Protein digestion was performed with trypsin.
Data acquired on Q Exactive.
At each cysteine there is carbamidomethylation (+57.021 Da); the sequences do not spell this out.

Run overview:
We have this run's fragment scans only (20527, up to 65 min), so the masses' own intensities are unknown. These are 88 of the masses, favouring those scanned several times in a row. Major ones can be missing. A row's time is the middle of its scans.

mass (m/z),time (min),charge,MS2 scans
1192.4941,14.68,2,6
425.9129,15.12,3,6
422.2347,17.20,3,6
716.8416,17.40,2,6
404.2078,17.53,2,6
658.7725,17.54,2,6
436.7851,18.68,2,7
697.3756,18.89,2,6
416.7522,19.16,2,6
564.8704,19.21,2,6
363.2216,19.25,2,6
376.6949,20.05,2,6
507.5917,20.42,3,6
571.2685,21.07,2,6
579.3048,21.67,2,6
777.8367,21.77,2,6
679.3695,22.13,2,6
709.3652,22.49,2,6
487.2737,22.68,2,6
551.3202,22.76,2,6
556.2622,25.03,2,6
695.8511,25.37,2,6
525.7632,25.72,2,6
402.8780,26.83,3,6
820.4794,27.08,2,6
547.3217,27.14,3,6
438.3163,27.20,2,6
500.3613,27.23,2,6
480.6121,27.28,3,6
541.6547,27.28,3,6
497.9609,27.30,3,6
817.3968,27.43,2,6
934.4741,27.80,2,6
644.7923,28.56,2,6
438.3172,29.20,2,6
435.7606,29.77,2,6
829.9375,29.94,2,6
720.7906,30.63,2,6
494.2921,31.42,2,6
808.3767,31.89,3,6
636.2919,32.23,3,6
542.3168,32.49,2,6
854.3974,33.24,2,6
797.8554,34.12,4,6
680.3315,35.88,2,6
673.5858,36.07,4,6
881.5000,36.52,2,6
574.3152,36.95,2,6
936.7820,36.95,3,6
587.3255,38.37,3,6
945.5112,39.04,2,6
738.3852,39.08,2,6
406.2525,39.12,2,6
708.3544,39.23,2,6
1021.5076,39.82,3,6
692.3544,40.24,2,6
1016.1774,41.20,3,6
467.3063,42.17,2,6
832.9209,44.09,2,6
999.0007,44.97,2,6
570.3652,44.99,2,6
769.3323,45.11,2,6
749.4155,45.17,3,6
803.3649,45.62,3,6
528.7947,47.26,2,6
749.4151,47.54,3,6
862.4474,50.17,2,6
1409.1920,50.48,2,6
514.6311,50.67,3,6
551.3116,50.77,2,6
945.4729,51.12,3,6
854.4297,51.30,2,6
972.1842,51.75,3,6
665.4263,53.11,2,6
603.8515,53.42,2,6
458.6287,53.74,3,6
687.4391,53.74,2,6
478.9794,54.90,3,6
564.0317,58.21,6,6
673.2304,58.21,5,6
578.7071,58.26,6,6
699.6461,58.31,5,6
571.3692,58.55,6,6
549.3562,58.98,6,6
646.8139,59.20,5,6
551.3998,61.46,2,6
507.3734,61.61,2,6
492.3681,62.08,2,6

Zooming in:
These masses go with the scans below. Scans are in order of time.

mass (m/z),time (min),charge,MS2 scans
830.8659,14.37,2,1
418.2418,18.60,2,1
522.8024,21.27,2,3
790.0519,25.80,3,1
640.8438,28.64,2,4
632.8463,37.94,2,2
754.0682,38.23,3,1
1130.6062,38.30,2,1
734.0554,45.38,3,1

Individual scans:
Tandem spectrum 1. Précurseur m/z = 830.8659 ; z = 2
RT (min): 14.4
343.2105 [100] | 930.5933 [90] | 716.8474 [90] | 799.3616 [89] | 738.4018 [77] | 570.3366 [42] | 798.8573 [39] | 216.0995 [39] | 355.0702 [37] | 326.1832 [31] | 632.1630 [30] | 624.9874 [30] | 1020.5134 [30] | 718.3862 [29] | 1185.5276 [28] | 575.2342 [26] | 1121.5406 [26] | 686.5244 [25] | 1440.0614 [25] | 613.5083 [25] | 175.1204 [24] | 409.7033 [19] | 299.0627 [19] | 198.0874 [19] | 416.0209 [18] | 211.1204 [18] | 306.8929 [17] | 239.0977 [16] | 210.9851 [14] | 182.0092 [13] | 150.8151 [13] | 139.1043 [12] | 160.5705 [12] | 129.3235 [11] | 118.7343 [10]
Assignments: y1 +R (175.1204) | y3 +PA (343.2105) | y6 +GGI (570.3366) | y11 (1185.5276) | b3 +GGT (216.0995) | y3-17 (326.1832) | y11-64 (1121.5406) | b3-18 (198.0874) | precursor-64^2 (798.8573)
Suggested sequence: GGTMETDDHM(ox)GGIPAR
Estimated probability: 0.90

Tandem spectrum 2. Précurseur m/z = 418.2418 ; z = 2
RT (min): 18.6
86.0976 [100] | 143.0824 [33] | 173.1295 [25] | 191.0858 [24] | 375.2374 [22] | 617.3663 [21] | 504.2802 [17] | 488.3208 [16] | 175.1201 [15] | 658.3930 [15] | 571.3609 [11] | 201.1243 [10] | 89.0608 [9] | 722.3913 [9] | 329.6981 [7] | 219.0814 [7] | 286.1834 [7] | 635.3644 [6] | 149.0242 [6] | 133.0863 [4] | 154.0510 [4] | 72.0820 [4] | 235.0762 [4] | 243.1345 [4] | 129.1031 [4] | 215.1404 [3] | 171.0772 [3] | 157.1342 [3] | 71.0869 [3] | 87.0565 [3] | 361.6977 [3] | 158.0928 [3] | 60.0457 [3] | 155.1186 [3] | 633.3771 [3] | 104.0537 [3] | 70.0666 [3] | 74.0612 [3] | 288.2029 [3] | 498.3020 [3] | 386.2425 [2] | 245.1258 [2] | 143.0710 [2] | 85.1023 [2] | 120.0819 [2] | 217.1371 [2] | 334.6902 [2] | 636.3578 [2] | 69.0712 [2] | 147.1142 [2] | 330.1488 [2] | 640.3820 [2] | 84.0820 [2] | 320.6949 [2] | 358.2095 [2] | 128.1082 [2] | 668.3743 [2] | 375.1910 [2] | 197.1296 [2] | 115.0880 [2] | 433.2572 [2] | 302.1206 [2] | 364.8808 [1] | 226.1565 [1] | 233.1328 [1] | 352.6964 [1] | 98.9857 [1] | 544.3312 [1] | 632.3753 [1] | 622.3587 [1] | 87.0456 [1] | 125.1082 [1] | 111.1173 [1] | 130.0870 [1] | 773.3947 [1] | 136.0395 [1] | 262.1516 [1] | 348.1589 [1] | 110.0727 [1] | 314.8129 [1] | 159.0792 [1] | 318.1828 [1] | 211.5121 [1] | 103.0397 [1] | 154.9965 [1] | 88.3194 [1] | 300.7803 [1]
Assignments: y1 +R (175.1201) | y2 +I (288.2029) | y3 +S (375.2374) | y4 +L (488.3208) | y5 +M(ox) (635.3644) | y5^2 (318.1828) | y6 +S (722.3913) | y6^2 (361.6977) | b2 +LS (201.1243) | b3 +M(ox) (348.1589) | y1-17 (158.0928) | y3-17 (358.2095) | y5-64 (571.3609) | y5-64^2 (286.1834) | y6-64 (658.3930) | y6-64^2 (329.6981) | y6-18^2 (352.6964) | b3-18 (330.1488) | a2 (173.1295) | precursor-64^2 (386.2425) | internal SM(ox) (235.0762) | Imm-S (60.0457) | Imm-L/I (86.0976) | Imm-M (104.0537)
Suggested sequence: LSM(ox)LSIR
Estimated probability: 0.99

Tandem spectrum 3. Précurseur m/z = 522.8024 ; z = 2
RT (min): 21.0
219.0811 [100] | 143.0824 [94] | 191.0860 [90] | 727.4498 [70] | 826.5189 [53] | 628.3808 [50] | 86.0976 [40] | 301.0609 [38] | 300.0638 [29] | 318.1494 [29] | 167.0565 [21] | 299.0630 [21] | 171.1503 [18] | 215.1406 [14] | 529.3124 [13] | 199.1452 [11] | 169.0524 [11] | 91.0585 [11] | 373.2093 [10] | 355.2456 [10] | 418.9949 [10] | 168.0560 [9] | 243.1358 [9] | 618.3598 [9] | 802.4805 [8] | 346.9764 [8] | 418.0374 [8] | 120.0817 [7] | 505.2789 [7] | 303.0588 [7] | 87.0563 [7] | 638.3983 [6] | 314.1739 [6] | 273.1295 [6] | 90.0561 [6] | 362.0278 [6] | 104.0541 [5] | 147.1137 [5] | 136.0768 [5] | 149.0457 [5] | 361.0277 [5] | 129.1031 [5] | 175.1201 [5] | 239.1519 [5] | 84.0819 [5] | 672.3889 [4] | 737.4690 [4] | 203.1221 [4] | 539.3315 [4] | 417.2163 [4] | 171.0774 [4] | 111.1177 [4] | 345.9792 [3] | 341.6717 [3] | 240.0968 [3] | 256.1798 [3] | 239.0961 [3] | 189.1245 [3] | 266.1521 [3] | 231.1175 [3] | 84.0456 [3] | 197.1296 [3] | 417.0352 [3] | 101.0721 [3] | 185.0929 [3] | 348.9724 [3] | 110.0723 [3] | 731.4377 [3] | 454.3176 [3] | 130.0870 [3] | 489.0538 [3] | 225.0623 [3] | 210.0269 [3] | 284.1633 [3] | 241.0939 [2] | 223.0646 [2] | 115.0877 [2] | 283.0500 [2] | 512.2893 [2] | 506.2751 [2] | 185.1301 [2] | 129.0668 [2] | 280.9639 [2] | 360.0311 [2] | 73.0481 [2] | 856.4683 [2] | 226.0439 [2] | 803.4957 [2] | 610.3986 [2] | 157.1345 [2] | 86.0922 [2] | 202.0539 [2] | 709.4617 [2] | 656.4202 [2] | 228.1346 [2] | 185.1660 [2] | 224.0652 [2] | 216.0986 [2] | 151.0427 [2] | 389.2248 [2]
Assignments: y1 +A (90.0561) | y2 +V (189.1245) | y4 +PS (373.2093) | y5 +R (529.3124) | y6 +V (628.3808) | y7 +V (727.4498) | y8 +V (826.5189) | b2 +SM (219.0811) | b3 +V (318.1494) | b4 +V (417.2163) | b6 +VR (672.3889) | b8 +PS (856.4683) | y5-17 (512.2893) | a2 (191.0860) | a4 (389.2248) | internal VV-28 (171.1503) | internal PS (185.0929) | internal VV (199.1452) | internal MV-28 (203.1221) | internal MV (231.1175) | internal VR (256.1798) | internal PSV-18 (266.1521) | internal PSV (284.1633) | internal VVR (355.2456) | internal VVVR (454.3176) | Imm-M (104.0541)
Suggested sequence: SMVVVRPSVA
Estimated probability: 0.99

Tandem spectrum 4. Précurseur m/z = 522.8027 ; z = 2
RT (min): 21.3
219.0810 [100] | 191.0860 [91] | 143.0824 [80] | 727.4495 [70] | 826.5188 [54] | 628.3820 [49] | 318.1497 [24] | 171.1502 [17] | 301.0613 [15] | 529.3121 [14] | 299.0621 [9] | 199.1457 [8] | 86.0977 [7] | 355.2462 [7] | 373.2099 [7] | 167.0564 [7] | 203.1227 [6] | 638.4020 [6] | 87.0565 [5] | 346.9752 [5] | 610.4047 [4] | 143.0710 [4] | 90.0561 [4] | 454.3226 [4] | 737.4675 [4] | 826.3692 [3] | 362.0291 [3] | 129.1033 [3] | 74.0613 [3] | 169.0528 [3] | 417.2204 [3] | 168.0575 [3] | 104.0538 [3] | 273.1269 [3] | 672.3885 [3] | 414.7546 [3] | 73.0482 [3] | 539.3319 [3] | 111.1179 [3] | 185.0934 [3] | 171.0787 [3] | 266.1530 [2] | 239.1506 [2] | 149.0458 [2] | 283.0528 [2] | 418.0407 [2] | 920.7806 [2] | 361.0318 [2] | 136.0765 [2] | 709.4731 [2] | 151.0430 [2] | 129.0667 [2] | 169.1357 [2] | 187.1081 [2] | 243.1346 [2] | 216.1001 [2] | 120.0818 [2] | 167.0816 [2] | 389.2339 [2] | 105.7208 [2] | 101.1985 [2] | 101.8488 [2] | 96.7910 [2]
Same precursor as scan 3 and at about the same time. Shared peaks include that scan's b4, b6, y1, y4, y5, y6, y7 and y8.
Assignments: y1 +A (90.0561) | y4 +PSV (373.2099) | y5 +R (529.3121) | y6 +V (628.3820) | y7 +V (727.4495) | y8 +V (826.5188) | b2 +SM (219.0810) | b3 +V (318.1497) | b4 +V (417.2204) | b6 +VR (672.3885) | a2 (191.0860) | internal PS-18 (167.0816) | internal VV-28 (171.1502) | internal PS (185.0934) | internal SV (187.1081) | internal VV (199.1457) | internal VVR (355.2462) | Imm-M (104.0538)
Suggested sequence: SMVVVRPSVA
Estimated probability: 0.99

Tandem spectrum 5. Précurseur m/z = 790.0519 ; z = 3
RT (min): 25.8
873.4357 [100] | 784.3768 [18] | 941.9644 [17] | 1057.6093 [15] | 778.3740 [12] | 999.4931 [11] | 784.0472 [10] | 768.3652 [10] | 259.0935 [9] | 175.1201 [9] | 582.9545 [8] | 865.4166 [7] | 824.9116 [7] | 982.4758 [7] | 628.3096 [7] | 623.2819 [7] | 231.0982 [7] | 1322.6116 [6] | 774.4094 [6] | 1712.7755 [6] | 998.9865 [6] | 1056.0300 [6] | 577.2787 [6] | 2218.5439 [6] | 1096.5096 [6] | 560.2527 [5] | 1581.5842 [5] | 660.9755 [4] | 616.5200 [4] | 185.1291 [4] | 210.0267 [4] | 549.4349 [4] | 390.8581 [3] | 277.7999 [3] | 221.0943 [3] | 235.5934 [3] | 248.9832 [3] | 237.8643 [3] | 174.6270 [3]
Assignments: y1 +R (175.1201) | y8 (1096.5096) | y10 +PE (1322.6116) | y12^2 +GR (768.3652) | y13^2 +L (824.9116) | y14^2 +P (873.4357) | y15^2 +H (941.9644) | y16^2 +N (998.9865) | b2 +EE (259.0935) | b5 +LNH (623.2819) | b11-17^2 (628.3096) | a2 (231.0982) | precursor-18^3 (784.0472) | precursor-17^3 (784.3768) | y16^2+i (999.4931)
Suggested sequence: EELNHPLGRPENCGQIYWR
Estimated probability: 0.99

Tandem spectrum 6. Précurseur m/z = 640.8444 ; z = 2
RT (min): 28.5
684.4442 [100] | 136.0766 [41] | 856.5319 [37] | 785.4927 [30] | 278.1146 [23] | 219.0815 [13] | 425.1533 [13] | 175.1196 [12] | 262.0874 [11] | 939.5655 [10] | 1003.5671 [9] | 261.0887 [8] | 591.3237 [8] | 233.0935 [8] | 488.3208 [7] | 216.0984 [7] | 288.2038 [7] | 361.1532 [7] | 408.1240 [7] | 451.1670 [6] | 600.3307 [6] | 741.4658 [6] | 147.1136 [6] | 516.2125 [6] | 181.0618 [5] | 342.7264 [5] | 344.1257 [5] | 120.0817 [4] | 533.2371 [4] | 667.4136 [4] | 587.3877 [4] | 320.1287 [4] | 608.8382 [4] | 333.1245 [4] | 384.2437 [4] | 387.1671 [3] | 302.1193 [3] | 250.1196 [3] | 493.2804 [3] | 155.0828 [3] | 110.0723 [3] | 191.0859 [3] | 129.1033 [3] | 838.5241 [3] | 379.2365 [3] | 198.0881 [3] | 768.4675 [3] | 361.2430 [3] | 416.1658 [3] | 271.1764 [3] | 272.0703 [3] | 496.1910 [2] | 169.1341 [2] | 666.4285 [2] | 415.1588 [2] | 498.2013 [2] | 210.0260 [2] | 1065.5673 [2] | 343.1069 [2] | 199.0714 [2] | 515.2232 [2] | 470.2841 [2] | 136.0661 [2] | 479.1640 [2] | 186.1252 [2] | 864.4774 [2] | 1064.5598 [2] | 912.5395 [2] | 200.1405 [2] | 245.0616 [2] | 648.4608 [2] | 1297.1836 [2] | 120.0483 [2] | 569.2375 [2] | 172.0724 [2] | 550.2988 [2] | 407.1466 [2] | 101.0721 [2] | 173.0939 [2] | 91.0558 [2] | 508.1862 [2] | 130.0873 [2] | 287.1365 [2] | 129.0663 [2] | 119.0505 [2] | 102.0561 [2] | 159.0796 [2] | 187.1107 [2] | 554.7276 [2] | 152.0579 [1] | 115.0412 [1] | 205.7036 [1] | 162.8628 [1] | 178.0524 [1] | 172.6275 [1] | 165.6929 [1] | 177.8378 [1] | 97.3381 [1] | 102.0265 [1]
Assignments: y1 +R (175.1196) | y2 +L (288.2038) | y4 +SI (488.3208) | y5 +V (587.3877) | y6 +P (684.4442) | y6^2 (342.7264) | y7 +T (785.4927) | y8 +A (856.5319) | y9 +M(ox) (1003.5671) | b2 +YN (278.1146) | b3 +M(ox) (425.1533) | b4 +A (496.1910) | y2-17 (271.1764) | y6-18 (666.4285) | y6-17 (667.4136) | y7-17 (768.4675) | y7-18^2 (384.2437) | y8-18 (838.5241) | y9-64 (939.5655) | y9-18^2 (493.2804) | y10-18^2 (550.2988) | b2-17 (261.0887) | b3-64 (361.1532) | b3-18 (407.1466) | b3-17 (408.1240) | b4-17 (479.1640) | b5-64 (533.2371) | a2 (250.1196) | precursor-64^2 (608.8382) | internal AT-18 (155.0828) | internal AT (173.0939) | internal VS (187.1107) | internal M(ox)A-28 (191.0859) | internal M(ox)A (219.0815) | internal NM(ox) (262.0874) | internal M(ox)AT-18 (302.1193) | internal M(ox)AT (320.1287) | internal NM(ox)A (333.1245) | Imm-Y (136.0766)
Suggested sequence: YNM(ox)ATPVSILR
Estimated probability: 0.99

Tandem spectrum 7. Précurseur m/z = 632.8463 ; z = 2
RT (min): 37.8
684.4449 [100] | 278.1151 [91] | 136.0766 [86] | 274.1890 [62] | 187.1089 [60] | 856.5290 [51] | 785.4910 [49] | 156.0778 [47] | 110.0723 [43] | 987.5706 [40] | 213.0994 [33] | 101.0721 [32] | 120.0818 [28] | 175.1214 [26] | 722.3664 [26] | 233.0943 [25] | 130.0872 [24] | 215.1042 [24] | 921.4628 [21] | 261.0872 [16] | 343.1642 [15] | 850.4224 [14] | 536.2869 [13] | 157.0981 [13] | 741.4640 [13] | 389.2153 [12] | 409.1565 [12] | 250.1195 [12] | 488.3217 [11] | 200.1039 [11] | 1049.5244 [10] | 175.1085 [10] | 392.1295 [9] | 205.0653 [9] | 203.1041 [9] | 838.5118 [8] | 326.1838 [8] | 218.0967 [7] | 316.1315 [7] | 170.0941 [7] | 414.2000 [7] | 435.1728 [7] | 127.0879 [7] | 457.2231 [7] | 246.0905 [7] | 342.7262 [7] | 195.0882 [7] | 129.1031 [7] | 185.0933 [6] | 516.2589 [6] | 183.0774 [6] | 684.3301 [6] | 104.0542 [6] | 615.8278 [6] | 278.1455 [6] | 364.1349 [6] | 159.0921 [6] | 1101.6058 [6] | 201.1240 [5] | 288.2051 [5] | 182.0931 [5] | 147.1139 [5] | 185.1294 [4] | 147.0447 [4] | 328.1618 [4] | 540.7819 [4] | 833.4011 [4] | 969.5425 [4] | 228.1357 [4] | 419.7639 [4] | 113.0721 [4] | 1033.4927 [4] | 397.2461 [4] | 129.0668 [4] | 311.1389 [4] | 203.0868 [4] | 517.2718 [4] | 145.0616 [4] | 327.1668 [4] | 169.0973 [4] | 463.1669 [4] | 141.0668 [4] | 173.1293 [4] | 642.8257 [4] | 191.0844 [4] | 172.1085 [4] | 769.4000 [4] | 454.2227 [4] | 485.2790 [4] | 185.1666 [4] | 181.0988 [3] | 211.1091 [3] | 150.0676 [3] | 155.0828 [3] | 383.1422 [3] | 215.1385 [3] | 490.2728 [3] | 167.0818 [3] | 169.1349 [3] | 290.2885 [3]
Against scan 6, this peptide measures about 16.00 Da lighter. Recurring here: that scan's b2, y1, y2, y4, y6, y6^2, y7 and y8. Shifted by that mass: scan 6's b3 to 409.1565, y9 to 987.5706.
Assignments: y1 +R (175.1214) | y2 +L (288.2051) | y4 +SI (488.3217) | y6 +PV (684.4449) | y6^2 (342.7262) | y7 +T (785.4910) | y8 +A (856.5290) | y9 +M (987.5706) | y10 +N (1101.6058) | b2 +YN (278.1151) | b3 +M (409.1565) | y8-18 (838.5118) | y8-18^2 (419.7639) | y9-18^2 (485.2790) | b2-17 (261.0872) | b3-17 (392.1295) | b4-17 (463.1669) | a2 (250.1195) | internal VS-18 (169.0973) | internal SI-28 (173.1293) | internal VS (187.1089) | internal SI (201.1240) | internal MA (203.0868) | internal NM-28 (218.0967) | internal NM (246.0905) | internal PVSI (397.2461) | Imm-M (104.0542) | Imm-Y (136.0766)
Suggested sequence: YNMATPVSILR
Estimated probability: 0.99

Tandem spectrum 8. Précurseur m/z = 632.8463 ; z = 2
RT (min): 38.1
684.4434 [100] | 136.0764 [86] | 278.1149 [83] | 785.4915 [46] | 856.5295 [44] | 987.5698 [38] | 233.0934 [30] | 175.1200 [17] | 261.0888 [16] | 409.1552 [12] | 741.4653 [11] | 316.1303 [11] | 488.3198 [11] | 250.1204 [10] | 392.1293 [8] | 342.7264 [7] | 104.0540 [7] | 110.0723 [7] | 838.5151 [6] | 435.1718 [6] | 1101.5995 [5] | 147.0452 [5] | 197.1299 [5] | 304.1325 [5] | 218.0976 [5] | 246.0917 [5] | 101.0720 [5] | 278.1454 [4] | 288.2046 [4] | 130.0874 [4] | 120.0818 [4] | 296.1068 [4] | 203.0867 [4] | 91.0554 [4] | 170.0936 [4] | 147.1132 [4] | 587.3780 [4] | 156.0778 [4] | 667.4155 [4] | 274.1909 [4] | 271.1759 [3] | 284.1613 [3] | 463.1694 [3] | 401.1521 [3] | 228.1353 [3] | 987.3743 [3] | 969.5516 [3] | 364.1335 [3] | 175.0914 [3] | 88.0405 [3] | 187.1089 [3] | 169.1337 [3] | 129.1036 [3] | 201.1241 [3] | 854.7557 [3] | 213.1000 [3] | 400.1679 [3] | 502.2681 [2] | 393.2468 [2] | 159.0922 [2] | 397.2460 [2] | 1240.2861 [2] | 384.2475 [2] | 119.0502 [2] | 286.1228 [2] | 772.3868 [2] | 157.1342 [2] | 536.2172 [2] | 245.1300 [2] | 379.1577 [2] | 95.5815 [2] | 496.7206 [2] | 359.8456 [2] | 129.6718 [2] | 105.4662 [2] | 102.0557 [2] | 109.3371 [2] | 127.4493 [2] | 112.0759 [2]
The same precursor as scan 7 and at about the same time. Shared peaks include that scan's y1, y2, y4, y6, y6^2, y7, y8 and y9.
Assignments: y1 +R (175.1200) | y2 +L (288.2046) | y4 +SI (488.3198) | y6 +PV (684.4434) | y6^2 (342.7264) | y7 +T (785.4915) | y7^2 (393.2468) | y8 +A (856.5295) | y9 +M (987.5698) | b2 +YN (278.1149) | b3 +M (409.1552) | y2-17 (271.1759) | y6-17 (667.4155) | y7-18^2 (384.2475) | y8-18 (838.5151) | y9-18 (969.5516) | b2-17 (261.0888) | b3-17 (392.1293) | b4-17 (463.1694) | a2 (250.1204) | internal PV-28 (169.1337) | internal MA-28 (175.0914) | internal VS (187.1089) | internal PV (197.1299) | internal SI (201.1241) | internal MA (203.0867) | internal NM-28 (218.0976) | internal NM (246.0917) | internal PVS (284.1613) | internal MAT-18 (286.1228) | internal MAT (304.1325) | internal PVSI (397.2460) | Imm-M (104.0540) | Imm-Y (136.0764)
Suggested sequence: YNMATPVSILR
Estimated probability: 0.99

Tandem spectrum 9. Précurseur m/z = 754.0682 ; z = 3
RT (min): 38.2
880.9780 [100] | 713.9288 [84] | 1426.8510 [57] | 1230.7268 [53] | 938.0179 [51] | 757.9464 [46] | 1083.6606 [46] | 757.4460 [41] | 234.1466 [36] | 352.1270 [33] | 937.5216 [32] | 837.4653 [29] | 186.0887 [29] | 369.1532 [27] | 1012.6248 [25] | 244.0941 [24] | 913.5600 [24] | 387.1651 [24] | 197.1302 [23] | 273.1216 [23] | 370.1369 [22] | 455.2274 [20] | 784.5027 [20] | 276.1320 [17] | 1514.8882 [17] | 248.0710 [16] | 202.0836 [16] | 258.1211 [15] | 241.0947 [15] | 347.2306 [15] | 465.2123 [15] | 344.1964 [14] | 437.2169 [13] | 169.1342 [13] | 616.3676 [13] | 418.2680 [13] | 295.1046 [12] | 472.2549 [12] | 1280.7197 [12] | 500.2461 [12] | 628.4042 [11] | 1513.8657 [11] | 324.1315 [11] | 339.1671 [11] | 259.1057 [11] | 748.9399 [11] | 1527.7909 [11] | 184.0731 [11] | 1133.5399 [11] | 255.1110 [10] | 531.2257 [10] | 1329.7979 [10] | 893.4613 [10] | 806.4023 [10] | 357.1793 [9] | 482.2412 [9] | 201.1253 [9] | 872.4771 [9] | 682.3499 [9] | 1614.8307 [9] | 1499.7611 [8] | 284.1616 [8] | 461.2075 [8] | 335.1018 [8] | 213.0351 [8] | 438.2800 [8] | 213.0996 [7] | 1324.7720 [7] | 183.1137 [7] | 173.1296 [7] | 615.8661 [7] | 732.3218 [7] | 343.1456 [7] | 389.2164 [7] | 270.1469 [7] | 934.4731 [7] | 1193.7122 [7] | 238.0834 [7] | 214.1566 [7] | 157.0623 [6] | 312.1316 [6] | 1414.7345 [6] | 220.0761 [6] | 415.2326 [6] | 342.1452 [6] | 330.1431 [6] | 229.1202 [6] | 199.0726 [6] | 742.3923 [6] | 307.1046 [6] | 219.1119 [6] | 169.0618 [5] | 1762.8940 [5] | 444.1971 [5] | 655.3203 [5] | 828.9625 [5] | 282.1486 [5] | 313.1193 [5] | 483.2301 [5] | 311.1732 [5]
Assignments: y2 +SK (234.1466) | y3 +L (347.2306) | y4 +A (418.2680) | y6 +PI (628.4042) | y7 +R (784.5027) | y8 +E (913.5600) | y9 +V (1012.6248) | y10 +A (1083.6606) | y11 +F (1230.7268) | y11^2 (615.8661) | y12 +V (1329.7979) | y13 +P (1426.8510) | y13^2 (713.9288) | y14^2 +S (757.4460) | y15^2 +C (837.4653) | y16^2 +S (880.9780) | y17^2 +I (937.5216) | b3 +GGS (202.0836) | b4 +G (259.1057) | b5 +Q (387.1651) | b6 +I (500.2461) | y4-17^2 (201.1253) | y14-17^2 (748.9399) | b3-18 (184.0731) | b4-18 (241.0947) | b5-18 (369.1532) | b5-17 (370.1369) | b6-18 (482.2412) | a6 (472.2549) | internal PV-28 (169.1342) | internal GQ (186.0887) | internal PV (197.1302) | internal SC-28 (220.0761) | internal VE (229.1202) | internal SC (248.0710) | internal SGQ-18 (255.1110) | internal SGQ (273.1216) | internal SPV (284.1616) | internal GSGQ (330.1431) | internal SCS (335.1018) | internal PVF (344.1964) | internal CSPV (444.1971) | y14^2+i (757.9464) | y17^2+i (938.0179)
Suggested sequence: GGSGQISCSPVFAVERPIALSK
Estimated probability: 0.50
Other contenders: GGSGQISCSPVFAVERPIAISK 0.50
Leucine and isoleucine cannot be told apart here.

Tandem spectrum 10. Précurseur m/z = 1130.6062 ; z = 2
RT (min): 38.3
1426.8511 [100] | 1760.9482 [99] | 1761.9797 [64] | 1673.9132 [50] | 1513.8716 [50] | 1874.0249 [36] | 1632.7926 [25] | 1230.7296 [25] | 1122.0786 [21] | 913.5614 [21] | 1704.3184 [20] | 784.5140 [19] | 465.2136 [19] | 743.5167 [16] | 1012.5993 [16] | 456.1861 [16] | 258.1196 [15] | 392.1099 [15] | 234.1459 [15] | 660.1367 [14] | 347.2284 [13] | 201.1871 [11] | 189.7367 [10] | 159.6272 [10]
Assignments: y2 +SK (234.1459) | y3 +L (347.2284) | y7 (784.5140) | y8 +E (913.5614) | y11 +FAV (1230.7296) | y13 +PV (1426.8511) | y14 +S (1513.8716) | y15 +C (1673.9132) | y16 +S (1760.9482) | y17 +I (1874.0249) | b16 (1632.7926) | precursor-17^2 (1122.0786)
Suggested sequence: GGSGQISCSPVFAVERPIALSK
Estimated probability: 0.50
Other contenders: GGSGQISCSPVFAVERPIAISK 0.50
Leucine and isoleucine cannot be told apart here.

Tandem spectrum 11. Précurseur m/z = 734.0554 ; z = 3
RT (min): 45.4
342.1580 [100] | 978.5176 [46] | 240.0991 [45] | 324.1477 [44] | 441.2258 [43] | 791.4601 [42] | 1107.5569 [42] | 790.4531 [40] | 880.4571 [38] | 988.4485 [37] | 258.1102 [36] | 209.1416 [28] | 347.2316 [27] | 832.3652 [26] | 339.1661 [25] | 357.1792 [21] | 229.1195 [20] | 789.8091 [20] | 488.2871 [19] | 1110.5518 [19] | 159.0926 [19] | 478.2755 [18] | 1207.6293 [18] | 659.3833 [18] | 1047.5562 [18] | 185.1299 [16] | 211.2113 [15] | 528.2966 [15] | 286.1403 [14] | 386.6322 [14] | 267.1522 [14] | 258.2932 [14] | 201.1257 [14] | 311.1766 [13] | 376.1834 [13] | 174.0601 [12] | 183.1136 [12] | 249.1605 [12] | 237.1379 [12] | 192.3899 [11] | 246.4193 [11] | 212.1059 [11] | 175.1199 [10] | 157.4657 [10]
Assignments: y3 +SIK (347.2316) | y4 +M (478.2755) | y8 (790.4531) | y10 +GM (978.5176) | y11 +E (1107.5569) | y17^2 (880.4571) | b3 +GFH (342.1580) | b4 +V (441.2258) | b3-18 (324.1477) | internal VEG (286.1403) | internal EQV-18 (339.1661) | internal EQV (357.1792)
Suggested sequence: GFHVPAKEQVEGMGAALMSIK
Estimated probability: 0.90

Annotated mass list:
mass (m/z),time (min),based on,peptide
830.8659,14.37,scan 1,GGTMETDDHM(ox)GGIPAR
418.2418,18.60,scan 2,LSM(ox)LSIR
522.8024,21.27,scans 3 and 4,SMVVVRPSVA
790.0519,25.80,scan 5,EELNHPLGRPENCGQIYWR
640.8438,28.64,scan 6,YNM(ox)ATPVSILR
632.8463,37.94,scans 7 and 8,YNMATPVSILR
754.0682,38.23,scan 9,GGSGQISCSPVFAVERPIALSK (I or L uncertain)
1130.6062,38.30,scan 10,GGSGQISCSPVFAVERPIALSK (I or L uncertain)
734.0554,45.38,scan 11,GFHVPAKEQVEGMGAALMSIK